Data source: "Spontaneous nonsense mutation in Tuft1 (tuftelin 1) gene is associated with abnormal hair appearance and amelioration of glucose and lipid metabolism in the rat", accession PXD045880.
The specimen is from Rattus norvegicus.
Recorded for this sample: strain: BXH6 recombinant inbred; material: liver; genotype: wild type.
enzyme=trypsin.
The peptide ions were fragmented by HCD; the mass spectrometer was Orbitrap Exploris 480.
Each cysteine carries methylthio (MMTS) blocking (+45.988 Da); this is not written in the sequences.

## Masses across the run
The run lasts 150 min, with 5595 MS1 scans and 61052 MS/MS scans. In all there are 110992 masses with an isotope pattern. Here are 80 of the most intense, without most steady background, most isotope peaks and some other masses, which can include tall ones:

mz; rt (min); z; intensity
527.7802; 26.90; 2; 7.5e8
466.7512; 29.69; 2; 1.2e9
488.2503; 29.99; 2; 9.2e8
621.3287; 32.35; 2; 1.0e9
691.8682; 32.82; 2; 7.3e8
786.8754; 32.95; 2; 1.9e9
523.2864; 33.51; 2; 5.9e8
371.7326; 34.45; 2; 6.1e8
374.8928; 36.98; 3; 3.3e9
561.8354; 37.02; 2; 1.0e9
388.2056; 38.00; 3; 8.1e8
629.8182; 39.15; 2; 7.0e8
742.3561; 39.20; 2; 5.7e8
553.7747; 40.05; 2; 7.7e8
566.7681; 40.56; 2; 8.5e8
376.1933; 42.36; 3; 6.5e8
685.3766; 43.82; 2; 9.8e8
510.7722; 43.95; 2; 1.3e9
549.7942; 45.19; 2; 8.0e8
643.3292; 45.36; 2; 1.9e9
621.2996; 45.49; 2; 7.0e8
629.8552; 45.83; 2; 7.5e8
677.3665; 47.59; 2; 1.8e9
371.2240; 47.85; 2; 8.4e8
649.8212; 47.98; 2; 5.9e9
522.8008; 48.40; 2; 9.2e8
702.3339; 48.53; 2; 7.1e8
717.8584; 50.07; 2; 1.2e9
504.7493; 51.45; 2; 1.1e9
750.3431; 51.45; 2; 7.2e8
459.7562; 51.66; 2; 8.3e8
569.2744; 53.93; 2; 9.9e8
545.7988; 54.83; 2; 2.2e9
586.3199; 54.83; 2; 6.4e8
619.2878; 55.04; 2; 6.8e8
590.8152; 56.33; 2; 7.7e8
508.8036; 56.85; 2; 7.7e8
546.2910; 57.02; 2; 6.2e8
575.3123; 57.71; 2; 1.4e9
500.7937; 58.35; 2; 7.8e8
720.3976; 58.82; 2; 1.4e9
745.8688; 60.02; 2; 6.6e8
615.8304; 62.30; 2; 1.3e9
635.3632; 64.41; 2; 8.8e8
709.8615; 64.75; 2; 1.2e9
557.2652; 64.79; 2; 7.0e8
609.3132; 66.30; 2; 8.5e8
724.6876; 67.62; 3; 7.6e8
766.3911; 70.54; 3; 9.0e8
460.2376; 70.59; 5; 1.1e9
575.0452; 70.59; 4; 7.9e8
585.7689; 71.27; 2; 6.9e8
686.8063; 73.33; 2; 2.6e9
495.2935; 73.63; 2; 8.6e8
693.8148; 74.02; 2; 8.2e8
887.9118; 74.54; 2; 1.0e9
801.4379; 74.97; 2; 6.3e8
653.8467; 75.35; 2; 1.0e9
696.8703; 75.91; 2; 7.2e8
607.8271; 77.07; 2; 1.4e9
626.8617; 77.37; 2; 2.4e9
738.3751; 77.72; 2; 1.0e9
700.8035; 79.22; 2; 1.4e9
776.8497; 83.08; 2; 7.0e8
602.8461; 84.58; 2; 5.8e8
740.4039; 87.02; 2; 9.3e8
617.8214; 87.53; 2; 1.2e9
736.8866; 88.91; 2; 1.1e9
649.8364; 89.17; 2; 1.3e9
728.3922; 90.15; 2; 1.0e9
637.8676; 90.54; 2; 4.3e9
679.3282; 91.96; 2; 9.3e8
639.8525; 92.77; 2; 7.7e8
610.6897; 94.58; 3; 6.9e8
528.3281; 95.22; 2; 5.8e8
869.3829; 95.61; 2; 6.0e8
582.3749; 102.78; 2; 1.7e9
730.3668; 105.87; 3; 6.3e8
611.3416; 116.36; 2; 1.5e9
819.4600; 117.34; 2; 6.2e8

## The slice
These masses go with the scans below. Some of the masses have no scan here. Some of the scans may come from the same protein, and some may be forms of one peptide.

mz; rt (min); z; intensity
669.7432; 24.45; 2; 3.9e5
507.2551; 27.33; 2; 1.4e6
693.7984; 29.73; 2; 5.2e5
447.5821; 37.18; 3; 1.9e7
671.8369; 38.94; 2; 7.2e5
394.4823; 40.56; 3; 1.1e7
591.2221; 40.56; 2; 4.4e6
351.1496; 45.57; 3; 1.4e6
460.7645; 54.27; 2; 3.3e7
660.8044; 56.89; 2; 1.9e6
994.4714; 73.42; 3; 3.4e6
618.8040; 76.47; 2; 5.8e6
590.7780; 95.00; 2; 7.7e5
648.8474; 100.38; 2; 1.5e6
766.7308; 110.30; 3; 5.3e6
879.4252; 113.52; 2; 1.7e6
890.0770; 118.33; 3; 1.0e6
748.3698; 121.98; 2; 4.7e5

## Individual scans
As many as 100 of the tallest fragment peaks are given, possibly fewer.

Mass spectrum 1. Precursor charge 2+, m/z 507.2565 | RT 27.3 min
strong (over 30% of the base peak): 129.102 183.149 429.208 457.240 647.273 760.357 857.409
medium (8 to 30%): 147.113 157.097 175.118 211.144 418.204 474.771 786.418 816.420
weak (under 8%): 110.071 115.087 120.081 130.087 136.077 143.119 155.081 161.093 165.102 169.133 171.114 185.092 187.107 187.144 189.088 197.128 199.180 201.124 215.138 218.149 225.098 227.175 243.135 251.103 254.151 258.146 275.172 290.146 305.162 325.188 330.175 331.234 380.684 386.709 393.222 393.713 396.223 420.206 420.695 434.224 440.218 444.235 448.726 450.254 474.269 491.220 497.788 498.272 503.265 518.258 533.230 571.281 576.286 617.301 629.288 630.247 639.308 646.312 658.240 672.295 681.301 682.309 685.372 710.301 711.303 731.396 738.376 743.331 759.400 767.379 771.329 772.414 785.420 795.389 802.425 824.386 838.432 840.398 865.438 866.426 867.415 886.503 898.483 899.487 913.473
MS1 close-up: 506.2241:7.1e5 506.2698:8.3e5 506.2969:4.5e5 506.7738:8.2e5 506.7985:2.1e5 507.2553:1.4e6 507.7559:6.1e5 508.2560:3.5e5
Identified fragments: 175.118 y1, 290.146 y2, 418.204 y3, 533.230 y4, 647.273 y5, 760.357 y6, 380.684 y6 2+, 857.409 y7, 429.208 y7 2+, 157.097 b2, 254.151 b3, 630.247 y5-NH3, 743.331 y6-NH3, 420.206 y7-H2O 2+, 420.695 y7-NH3 2+, 129.102 a2, 169.133 internal VP-CO, 183.149 internal PL-CO, 197.128 internal VP, 211.144 internal PL, 325.188 internal PLN
Call: GVPLNDQDR [0.99]

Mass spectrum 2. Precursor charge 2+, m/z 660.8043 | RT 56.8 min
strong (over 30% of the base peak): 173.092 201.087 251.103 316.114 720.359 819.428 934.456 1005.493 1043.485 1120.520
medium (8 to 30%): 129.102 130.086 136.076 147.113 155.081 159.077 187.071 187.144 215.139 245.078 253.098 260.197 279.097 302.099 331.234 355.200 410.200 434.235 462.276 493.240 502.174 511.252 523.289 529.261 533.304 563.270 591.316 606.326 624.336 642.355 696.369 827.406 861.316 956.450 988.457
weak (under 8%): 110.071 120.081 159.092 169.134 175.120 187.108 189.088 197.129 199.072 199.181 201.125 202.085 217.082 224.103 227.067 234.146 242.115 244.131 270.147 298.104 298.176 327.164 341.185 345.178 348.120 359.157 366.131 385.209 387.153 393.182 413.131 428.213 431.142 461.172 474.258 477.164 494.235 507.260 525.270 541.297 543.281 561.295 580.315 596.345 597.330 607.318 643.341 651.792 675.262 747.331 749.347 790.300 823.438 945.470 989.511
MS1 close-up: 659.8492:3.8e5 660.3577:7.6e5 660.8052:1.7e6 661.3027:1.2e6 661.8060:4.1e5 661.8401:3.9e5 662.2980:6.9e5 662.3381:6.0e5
Identified fragments: 147.113 y1, 260.197 y2, 331.234 y3, 462.276 y4, 591.316 y5, 720.359 y6, 819.428 y7, 934.456 y8, 1005.493 y9, 1120.520 y10, 201.087 b2, 316.114 b3, 387.153 b4, 502.174 b5, 129.102 y1-H2O, 130.086 y1-NH3, 988.457 y9-NH3, 298.104 b3-H2O, 173.092 a2, 359.157 a4, 651.792 precursor-H2O 2+, 159.077 internal DA-CO, 187.071 internal DA, 217.082 internal ED-CO, 227.067 internal ED-H2O, 245.078 internal ED, 302.099 internal DAD, 431.142 internal EDAD, 461.172 internal EEMA
Call: AEDADVEEMALK [0.99]

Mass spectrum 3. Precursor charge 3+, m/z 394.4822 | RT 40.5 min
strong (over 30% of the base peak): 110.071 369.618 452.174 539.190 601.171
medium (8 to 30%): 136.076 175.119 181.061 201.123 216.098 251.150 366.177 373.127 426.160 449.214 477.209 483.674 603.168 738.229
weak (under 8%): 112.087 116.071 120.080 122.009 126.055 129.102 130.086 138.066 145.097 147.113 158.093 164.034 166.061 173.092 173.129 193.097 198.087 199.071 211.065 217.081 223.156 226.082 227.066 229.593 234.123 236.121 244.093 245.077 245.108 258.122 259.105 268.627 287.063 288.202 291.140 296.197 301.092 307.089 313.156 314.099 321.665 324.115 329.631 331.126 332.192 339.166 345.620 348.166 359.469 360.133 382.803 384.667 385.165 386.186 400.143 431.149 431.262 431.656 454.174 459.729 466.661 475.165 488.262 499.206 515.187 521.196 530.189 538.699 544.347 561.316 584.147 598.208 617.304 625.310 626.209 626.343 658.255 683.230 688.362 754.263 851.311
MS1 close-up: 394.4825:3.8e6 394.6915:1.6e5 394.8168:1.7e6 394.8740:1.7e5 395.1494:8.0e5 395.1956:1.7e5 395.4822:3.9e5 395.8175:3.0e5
Identified fragments: 175.119 y1, 324.115 y2, 452.174 y4, 601.171 y5, 301.092 y5 2+, 738.229 y6, 369.618 y6 2+, 851.311 y7, 426.160 y7 2+, 483.674 y8 2+, 216.098 b2, 331.126 b3, 291.140 b5 2+, 158.093 y1-NH3, 307.089 y2-NH3, 584.147 y5-NH3, 475.165 y8-NH3 2+, 538.699 y9-H2O 2+, 539.190 y9-NH3 2+, 198.087 b2-H2O, 199.071 b2-NH3, 314.099 b3-NH3, 223.156 internal LH-CO, 244.093 internal QD, 251.150 internal LH, 287.063 internal HC, 366.177 internal DLH, 110.071 imm H, 112.087 imm R-NH3
Call: SQDLHCGACR [0.99]

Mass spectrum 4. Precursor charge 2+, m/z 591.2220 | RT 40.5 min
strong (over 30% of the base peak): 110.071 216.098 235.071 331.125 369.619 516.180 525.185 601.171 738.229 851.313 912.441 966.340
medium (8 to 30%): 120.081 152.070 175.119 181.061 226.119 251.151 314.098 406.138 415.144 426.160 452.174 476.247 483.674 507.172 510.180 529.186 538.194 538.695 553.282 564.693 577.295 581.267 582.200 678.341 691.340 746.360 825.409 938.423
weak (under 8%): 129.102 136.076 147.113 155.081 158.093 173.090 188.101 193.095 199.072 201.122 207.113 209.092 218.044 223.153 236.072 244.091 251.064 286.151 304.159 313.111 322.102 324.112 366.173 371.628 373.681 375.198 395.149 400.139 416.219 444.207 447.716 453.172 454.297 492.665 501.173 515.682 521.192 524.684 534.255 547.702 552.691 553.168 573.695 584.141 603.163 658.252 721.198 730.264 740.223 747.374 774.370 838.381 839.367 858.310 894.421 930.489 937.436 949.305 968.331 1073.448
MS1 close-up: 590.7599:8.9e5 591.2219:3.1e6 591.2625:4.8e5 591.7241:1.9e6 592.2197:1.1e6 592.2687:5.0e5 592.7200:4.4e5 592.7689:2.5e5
Same neutral mass as scan 3, at another charge and at about the same time. The peaks in common include scan 3's y2, y4, y5, y6, y6 2+, y7, y7 2+ and y8 2+.
Identified fragments: 175.119 y1, 324.112 y2, 395.149 y3, 452.174 y4, 601.171 y5, 738.229 y6, 369.619 y6 2+, 851.313 y7, 426.160 y7 2+, 966.340 y8, 483.674 y8 2+, 547.702 y9 2+, 216.098 b2, 331.125 b3, 444.207 b4, 581.267 b5, 730.264 b6, 158.093 y1-NH3, 584.141 y5-NH3, 721.198 y6-NH3, 949.305 y8-NH3, 538.695 y9-H2O 2+, 199.072 b2-NH3, 313.111 b3-H2O, 314.098 b3-NH3, 188.101 a2, 223.153 internal LH-CO, 244.091 internal QD, 251.151 internal LH, 110.071 imm H
Call: SQDLHCGACR [0.99]

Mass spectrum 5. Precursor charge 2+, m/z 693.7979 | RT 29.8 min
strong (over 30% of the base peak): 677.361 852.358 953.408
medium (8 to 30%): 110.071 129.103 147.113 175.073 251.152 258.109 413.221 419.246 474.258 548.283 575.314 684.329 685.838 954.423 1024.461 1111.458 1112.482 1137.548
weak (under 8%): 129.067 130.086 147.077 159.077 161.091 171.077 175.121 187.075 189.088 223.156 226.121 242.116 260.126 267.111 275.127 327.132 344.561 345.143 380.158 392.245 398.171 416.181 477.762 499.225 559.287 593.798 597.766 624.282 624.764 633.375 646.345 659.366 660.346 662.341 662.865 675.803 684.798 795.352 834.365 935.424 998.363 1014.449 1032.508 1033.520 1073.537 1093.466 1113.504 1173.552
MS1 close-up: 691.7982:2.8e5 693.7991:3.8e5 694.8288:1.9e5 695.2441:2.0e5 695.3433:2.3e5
Identified fragments: 147.113 y1, 474.258 y4, 575.314 y5, 646.345 y6, 795.352 y7, 398.171 y7 2+, 852.358 y8, 953.408 y9, 1024.461 y10, 175.073 b2, 1111.458 b12, 129.103 y1-H2O, 130.086 y1-NH3, 834.365 y8-H2O, 1093.466 y11-H2O, 597.766 y12-H2O 2+, 258.109 b3-H2O, 345.143 b4-H2O, 416.181 b5-H2O, 147.077 a2, 684.798 precursor-H2O 2+, 242.116 internal TSA-H2O, 260.126 internal TSA
Call: SSTSATGCATPTEK [0.99]

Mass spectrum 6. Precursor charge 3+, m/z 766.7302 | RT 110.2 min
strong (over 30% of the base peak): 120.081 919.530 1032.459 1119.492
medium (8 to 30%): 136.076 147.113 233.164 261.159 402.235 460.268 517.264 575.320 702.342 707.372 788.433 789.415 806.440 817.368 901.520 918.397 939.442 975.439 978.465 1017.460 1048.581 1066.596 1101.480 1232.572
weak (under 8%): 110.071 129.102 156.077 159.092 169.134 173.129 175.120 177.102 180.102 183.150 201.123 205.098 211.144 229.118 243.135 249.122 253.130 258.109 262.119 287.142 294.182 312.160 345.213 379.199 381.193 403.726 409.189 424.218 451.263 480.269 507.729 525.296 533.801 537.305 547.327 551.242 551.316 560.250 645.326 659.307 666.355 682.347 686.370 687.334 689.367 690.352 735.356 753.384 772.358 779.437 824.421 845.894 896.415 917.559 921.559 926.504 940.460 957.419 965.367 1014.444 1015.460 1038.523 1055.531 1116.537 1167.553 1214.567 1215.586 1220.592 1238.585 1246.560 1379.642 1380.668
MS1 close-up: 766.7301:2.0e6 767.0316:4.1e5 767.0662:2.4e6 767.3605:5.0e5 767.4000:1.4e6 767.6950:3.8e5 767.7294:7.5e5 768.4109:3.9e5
Identified fragments: 147.113 y1, 345.213 y3, 402.235 y4, 517.264 y5, 645.326 y6, 702.342 y7, 817.368 y8, 409.189 y8 2+, 975.439 y10, 1032.459 y11, 1119.492 y12, 560.250 y12 2+, 1232.572 y13, 1379.642 y14, 707.372 b7, 806.440 b8, 919.530 b9, 1066.596 b10, 129.102 y1-H2O, 957.419 y10-H2O, 1014.444 y11-H2O, 507.729 y11-H2O 2+, 1101.480 y12-H2O, 551.242 y12-H2O 2+, 1214.567 y13-H2O, 379.199 b4-NH3, 575.320 b6-NH3, 689.367 b7-H2O, 690.352 b7-NH3, 788.433 b8-H2O, 789.415 b8-NH3, 901.520 b9-H2O, 1048.581 b10-H2O, 173.129 internal LS-CO, 183.150 internal PL-CO, 201.123 internal LS, 211.144 internal PL, 233.164 internal LF-CO, 261.159 internal LF, 120.081 imm F
Call: QPLGPVDVLFLSGGTDGQDGPTK [0.99]

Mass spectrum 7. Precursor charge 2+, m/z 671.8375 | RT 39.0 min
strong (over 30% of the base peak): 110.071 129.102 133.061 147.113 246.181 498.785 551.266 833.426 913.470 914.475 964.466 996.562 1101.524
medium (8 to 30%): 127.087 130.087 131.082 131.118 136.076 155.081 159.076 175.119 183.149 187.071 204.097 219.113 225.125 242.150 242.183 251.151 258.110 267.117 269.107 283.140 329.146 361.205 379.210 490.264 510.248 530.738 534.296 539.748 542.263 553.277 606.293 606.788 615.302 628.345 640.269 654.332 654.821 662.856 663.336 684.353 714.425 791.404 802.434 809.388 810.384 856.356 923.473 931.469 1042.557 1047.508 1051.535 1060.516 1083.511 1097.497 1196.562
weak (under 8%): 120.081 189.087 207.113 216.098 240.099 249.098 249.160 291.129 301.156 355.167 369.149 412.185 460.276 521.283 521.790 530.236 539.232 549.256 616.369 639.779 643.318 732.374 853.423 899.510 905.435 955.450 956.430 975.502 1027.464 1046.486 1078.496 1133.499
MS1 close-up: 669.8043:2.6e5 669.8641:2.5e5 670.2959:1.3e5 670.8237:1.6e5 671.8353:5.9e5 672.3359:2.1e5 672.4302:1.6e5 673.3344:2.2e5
Identified fragments: 147.113 y1, 246.181 y2, 361.205 y3, 732.374 y6, 833.426 y7, 964.466 y8, 1101.524 y9, 551.266 y9 2+, 615.302 y10 2+, 242.150 b2, 379.210 b3, 510.248 b4, 853.423 b7, 1097.497 b9, 549.256 b9 2+, 1196.562 b10, 129.102 y1-H2O, 130.087 y1-NH3, 1083.511 y9-H2O, 542.263 y9-H2O 2+, 606.293 y10-H2O 2+, 606.788 y10-NH3 2+, 225.125 b2-NH3, 110.071 imm H
Call: LQHMTLEEDVK [0.99]

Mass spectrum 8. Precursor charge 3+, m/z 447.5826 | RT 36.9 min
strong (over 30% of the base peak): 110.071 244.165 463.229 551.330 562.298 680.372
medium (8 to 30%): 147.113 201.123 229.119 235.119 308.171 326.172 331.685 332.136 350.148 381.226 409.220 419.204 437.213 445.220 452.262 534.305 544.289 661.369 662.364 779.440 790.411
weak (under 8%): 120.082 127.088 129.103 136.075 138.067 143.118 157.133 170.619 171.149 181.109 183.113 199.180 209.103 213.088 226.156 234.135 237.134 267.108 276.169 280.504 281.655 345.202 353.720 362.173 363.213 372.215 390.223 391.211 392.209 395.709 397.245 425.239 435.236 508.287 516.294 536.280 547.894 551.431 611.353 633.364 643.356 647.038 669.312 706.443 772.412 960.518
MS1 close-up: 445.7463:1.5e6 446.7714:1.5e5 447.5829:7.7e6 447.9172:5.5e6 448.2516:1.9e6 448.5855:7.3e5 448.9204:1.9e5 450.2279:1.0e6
Identified fragments: 147.113 y1, 244.165 y2, 381.226 y3, 452.262 y4, 551.330 y5, 276.169 y5 2+, 680.372 y6, 779.440 y7, 390.223 y7 2+, 235.119 b2, 350.148 b3, 463.229 b4, 562.298 b5, 281.655 b5 2+, 661.369 b6, 790.411 b7, 395.709 b7 2+, 960.518 b9, 129.103 y1-H2O, 226.156 y2-H2O, 363.213 y3-H2O, 435.236 y4-NH3, 534.305 y5-NH3, 662.364 y6-H2O, 331.685 y6-H2O 2+, 332.136 b3-H2O, 445.220 b4-H2O, 544.289 b5-H2O, 643.356 b6-H2O, 181.109 internal AH-CO, 201.123 internal DL-CO, 209.103 internal AH, 213.088 internal PD, 229.119 internal DL, 308.171 internal VAH, 326.172 internal PDL, 425.239 internal PDLV, 437.213 internal EVAH, 110.071 imm H
Call: HPDLVVEVAHPK [0.99]

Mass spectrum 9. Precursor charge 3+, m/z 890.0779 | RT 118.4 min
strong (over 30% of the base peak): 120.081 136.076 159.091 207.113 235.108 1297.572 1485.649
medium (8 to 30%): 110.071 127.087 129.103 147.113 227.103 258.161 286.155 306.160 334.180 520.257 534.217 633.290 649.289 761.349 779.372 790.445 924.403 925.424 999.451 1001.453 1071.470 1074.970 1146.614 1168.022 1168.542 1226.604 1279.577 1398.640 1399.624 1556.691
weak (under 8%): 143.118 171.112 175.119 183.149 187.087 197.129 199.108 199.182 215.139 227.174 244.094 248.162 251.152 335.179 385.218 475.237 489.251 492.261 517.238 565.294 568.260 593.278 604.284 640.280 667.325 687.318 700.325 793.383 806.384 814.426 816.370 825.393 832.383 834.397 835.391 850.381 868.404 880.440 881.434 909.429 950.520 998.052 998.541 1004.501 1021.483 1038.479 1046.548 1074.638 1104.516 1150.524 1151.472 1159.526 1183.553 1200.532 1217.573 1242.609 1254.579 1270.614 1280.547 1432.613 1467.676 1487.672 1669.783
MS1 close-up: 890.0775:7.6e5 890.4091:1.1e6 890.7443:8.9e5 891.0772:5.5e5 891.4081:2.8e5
Identified fragments: 147.113 y1, 248.162 y2, 385.218 y3, 534.217 y4, 633.290 y5, 761.349 y6, 924.403 y7, 1071.470 y8, 1200.532 y9, 1297.572 y10, 649.289 y10 2+, 1398.640 y11, 1485.649 y12, 1556.691 y13, 1669.783 y14, 835.391 y14 2+, 1001.453 y18 2+, 1074.970 y19 2+, 1168.022 y20 2+, 1217.573 y21 2+, 235.108 b2, 334.180 b3, 520.257 b4, 667.325 b5, 868.404 b8, 999.451 b9, 1183.553 b11, 1270.614 b12, 129.103 y1-H2O, 1279.577 y10-H2O, 1280.547 y10-NH3, 640.280 y10-H2O 2+, 1159.526 y20-NH3 2+, 850.381 b8-H2O, 207.113 a2, 492.261 a4, 1242.609 a12, 143.118 internal AV-CO, 171.112 internal AV, 199.108 internal TP, 227.103 internal PE, 258.161 internal VW-CO, 286.155 internal VW, 110.071 imm H, 120.081 imm F, 136.076 imm Y, 159.091 imm W
Call: YAVWFGGSMLASTPEFYQVCHTK [0.99]

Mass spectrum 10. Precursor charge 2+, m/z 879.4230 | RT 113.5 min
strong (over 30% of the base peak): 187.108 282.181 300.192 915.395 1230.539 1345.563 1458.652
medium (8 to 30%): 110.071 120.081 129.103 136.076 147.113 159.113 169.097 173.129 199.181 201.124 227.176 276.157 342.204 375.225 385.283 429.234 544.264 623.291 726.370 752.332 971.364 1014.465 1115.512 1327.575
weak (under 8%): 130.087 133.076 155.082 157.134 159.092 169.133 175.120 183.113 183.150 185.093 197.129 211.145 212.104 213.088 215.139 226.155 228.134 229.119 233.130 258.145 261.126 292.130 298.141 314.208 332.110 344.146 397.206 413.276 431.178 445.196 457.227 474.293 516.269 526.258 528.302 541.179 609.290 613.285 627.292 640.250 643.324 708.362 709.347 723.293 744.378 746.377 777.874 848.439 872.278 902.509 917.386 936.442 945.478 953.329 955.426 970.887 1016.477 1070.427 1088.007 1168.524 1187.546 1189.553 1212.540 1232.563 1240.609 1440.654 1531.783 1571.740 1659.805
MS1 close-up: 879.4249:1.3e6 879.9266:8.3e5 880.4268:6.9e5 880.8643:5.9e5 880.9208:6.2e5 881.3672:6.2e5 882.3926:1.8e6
Identified fragments: 147.113 y1, 276.157 y2, 375.225 y3, 474.293 y4, 623.291 y5, 752.332 y6, 915.395 y7, 1014.465 y8, 1115.512 y9, 1230.539 y10, 1345.563 y11, 1458.652 y12, 1571.740 y13, 187.108 b2, 300.192 b3, 413.276 b4, 528.302 b5, 643.324 b6, 744.378 b7, 129.103 y1-H2O, 130.087 y1-NH3, 258.145 y2-H2O, 169.097 b2-H2O, 282.181 b3-H2O, 726.370 b7-H2O, 159.113 a2, 385.283 a4, 173.129 internal SL-CO, 183.113 internal SL-H2O, 199.181 internal LL-CO, 201.124 internal SL, 227.176 internal LL, 229.119 internal LD, 314.208 internal SLL, 332.110 internal DDT, 342.204 internal LLD, 344.146 internal LDD, 429.234 internal SLLD, 431.178 internal DDTV, 445.196 internal LDDT, 457.227 internal LLDD, 541.179 internal VYEC, 136.076 imm Y
Call: VSLLDDTVYECVVEK [0.99]

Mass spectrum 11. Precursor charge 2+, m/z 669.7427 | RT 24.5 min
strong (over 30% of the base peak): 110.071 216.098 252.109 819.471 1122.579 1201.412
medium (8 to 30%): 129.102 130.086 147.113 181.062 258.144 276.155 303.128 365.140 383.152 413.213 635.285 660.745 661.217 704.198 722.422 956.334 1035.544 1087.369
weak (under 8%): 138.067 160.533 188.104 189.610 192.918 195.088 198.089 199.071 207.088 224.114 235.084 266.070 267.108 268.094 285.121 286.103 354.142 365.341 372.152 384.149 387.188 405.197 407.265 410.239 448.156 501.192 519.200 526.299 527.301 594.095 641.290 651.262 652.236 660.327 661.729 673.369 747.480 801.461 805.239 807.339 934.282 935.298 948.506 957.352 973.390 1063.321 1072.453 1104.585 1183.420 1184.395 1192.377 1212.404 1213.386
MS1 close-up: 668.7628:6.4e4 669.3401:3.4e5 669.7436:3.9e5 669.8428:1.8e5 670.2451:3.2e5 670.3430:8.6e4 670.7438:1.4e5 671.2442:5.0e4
Identified fragments: 147.113 y1, 276.155 y2, 405.197 y3, 635.285 y5, 807.339 y7, 956.334 y8, 1087.369 y9, 1201.412 y10, 252.109 b2, 383.152 b3, 704.198 b6, 805.239 b7, 934.282 b8, 1063.321 b9, 1192.377 b10, 129.102 y1-H2O, 130.086 y1-NH3, 258.144 y2-H2O, 387.188 y3-H2O, 1183.420 y10-H2O, 1184.395 y10-NH3, 235.084 b2-NH3, 365.140 b3-H2O, 224.114 a2, 660.745 precursor-H2O 2+, 661.217 precursor-NH3 2+, 110.071 imm H
Call: HNMCGDTEEEK [0.99]
Probable co-eluting peptide: SQSSEPPVIHEK/2 at m/z 669.34, with 216.098 b2, 303.128 b3, 413.213 y3, 526.299 y4, 722.422 y6, 819.471 y7, 1035.544 y9, 1122.579 y10

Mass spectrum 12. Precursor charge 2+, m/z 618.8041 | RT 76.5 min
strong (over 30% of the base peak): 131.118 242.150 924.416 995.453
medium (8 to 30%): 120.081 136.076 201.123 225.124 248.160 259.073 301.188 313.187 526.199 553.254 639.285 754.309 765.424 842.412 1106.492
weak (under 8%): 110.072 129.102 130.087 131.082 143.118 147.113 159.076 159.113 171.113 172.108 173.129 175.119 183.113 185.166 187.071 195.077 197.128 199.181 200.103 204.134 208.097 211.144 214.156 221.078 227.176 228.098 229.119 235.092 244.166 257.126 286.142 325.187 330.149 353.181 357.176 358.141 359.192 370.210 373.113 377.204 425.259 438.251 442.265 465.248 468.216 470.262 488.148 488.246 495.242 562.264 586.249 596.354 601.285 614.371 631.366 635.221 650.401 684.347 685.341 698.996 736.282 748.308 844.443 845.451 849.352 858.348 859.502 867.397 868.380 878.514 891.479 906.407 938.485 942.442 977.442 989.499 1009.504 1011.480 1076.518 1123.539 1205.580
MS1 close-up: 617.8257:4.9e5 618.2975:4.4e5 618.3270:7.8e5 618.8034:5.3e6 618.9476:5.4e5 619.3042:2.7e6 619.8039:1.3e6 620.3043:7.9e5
Identified fragments: 147.113 y1, 248.160 y2, 377.204 y3, 526.199 y4, 639.285 y5, 754.309 y6, 867.397 y7, 924.416 y8, 995.453 y9, 562.264 y10 2+, 242.150 b2, 313.187 b3, 370.210 b4, 129.102 y1-H2O, 130.087 y1-NH3, 359.192 y3-H2O, 906.407 y8-H2O, 977.442 y9-H2O, 1106.492 y10-NH3, 553.254 y10-H2O 2+, 225.124 b2-NH3, 353.181 b4-NH3, 214.156 a2, 143.118 internal GI-CO, 171.113 internal GI, 172.108 internal QA-CO, 200.103 internal QA, 201.123 internal ID-CO, 229.119 internal ID, 257.126 internal QAG, 286.142 internal GID, 357.176 internal AGID
Call: LQAGIDLCETK [0.99]

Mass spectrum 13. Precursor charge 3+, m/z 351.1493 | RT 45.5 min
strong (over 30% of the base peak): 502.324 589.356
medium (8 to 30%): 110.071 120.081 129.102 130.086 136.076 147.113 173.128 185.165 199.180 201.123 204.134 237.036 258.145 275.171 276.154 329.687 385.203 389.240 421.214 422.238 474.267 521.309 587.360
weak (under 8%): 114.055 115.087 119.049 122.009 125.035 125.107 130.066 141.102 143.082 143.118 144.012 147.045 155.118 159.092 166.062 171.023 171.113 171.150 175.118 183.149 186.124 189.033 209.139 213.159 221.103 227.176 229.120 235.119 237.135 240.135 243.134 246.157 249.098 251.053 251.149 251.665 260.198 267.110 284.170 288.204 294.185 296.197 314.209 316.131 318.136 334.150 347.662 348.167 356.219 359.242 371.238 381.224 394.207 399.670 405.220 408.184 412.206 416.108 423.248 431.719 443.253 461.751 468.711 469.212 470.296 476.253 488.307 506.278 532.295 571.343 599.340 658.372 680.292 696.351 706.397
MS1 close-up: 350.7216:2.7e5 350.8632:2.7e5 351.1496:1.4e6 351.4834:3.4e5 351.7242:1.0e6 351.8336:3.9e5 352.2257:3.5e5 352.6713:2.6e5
Identified fragments: 147.113 y1, 204.134 y2, 275.171 y3, 422.238 y4, 521.309 y5, 658.372 y6, 329.687 y6 2+, 394.207 y7 2+, 468.711 y8 2+, 129.102 y1-H2O, 130.086 y1-NH3, 186.124 y2-H2O, 258.145 y3-NH3, 405.220 y4-NH3, 385.203 y7-H2O 2+, 237.036 a2, 416.108 internal CEH, 110.071 imm H, 120.081 imm F, 469.212 y8 2+ isotope
Call: DCEHVFAGK [0.99]

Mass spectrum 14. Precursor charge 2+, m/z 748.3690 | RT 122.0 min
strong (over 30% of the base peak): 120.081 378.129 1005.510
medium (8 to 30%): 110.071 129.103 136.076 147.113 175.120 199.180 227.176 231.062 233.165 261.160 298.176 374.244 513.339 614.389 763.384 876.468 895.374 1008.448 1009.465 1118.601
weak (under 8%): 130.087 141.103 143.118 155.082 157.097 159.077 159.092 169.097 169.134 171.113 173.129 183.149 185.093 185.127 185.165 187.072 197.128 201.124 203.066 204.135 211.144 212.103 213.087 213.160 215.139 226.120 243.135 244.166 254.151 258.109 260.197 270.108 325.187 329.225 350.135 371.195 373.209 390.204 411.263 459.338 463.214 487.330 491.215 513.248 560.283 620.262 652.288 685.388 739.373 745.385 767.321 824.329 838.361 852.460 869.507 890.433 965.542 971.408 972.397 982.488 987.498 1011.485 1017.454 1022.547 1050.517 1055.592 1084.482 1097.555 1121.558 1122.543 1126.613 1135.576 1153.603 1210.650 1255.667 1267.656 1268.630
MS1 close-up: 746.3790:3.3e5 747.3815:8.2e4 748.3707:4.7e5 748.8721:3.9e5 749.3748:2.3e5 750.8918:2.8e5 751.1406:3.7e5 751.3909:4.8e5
Identified fragments: 147.113 y1, 260.197 y2, 513.339 y5, 614.389 y6, 763.384 y7, 876.468 y8, 1005.510 y9, 1118.601 y10, 231.062 b2, 378.129 b3, 491.215 b4, 620.262 b5, 129.103 y1-H2O, 130.087 y1-NH3, 745.385 y7-H2O, 987.498 y9-H2O, 203.066 a2, 350.135 a3, 155.082 internal PG, 157.097 internal GV, 185.165 internal VI-CO, 213.160 internal VI, 215.139 internal IE-CO, 233.165 internal FI-CO, 243.135 internal IE, 254.151 internal PGV, 261.160 internal FI, 390.204 internal FIE, 120.081 imm F
Call: DDFIELCTPGVIK [0.99]

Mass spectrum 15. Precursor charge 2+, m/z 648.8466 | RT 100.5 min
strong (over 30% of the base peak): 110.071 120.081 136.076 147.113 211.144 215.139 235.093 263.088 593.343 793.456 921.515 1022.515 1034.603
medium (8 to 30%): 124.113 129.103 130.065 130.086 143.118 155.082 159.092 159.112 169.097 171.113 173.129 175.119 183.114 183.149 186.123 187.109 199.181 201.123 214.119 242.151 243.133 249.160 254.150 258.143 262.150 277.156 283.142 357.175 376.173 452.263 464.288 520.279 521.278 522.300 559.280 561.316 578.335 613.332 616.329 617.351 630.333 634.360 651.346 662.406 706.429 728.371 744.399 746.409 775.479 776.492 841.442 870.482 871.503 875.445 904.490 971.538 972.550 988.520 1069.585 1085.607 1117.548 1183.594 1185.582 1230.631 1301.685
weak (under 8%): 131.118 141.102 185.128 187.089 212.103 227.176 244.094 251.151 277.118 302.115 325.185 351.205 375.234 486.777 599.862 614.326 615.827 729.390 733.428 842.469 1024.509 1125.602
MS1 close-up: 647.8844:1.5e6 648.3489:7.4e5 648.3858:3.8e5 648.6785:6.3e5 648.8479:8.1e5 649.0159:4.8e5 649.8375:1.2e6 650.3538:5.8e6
Identified fragments: 175.119 y1, 262.150 y2, 375.234 y3, 522.300 y4, 593.343 y5, 706.429 y6, 793.456 y7, 921.515 y8, 1034.603 y9, 1183.594 y10, 263.088 b2, 376.173 b3, 904.490 y8-NH3, 235.093 a2, 120.081 imm F
Call: LCLQSIAFISR [0.99]

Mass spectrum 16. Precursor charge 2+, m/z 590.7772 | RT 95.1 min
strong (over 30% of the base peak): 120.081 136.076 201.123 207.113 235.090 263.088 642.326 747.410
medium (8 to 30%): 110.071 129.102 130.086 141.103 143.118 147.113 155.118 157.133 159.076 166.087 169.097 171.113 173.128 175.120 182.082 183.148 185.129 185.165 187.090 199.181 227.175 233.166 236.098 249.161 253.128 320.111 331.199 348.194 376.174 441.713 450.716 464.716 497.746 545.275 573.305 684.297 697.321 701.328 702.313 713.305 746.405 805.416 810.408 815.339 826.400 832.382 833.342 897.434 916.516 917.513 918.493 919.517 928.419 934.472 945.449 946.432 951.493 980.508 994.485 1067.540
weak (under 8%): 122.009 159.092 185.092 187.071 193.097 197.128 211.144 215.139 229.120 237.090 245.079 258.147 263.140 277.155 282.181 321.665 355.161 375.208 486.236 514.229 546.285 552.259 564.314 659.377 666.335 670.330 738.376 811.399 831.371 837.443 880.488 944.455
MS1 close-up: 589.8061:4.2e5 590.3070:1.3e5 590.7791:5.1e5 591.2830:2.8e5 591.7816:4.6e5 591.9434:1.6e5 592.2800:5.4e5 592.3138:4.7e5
Identified fragments: 175.120 y1, 564.314 y4, 713.305 y5, 826.400 y6, 897.434 y7, 994.485 y8, 497.746 y8 2+, 187.071 b2, 355.161 b4, 159.076 a2, 120.081 imm F
Call: ADPALCFLER [0.90]

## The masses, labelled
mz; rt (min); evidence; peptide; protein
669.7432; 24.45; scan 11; HNMCGDTEEEK; Gstm5
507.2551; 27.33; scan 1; GVPLNDQDR; Idnk
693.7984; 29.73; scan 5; SSTSATGCATPTEK; Nr3c1
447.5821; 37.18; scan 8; HPDLVVEVAHPK; Aspdh
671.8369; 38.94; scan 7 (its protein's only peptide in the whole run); LQHMTLEEDVK; Nanp (rests on one peptide)
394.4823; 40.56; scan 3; SQDLHCGACR; Cnpy2
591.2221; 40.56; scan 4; SQDLHCGACR; Cnpy2
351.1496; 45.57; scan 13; DCEHVFAGK; C4bpa
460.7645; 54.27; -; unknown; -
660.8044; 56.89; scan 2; AEDADVEEMALK; Sepsecs
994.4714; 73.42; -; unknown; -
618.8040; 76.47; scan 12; LQAGIDLCETK; Asrgl1
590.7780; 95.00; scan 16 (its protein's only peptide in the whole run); ADPALCFLER; Chd7 (rests on one peptide)
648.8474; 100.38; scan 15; LCLQSIAFISR; Tmem33
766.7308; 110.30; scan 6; QPLGPVDVLFLSGGTDGQDGPTK; Glyctk
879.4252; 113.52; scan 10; VSLLDDTVYECVVEK; Epb41
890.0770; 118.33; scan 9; YAVWFGGSMLASTPEFYQVCHTK; Actr3
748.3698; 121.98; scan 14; DDFIELCTPGVIK; Nr3c1

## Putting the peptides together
- Scans 5 and 14: 2 peptides of Glucocorticoid receptor (Nr3c1, P06536). These scans cover residues 162-175 and 301-313 of its 795 residues.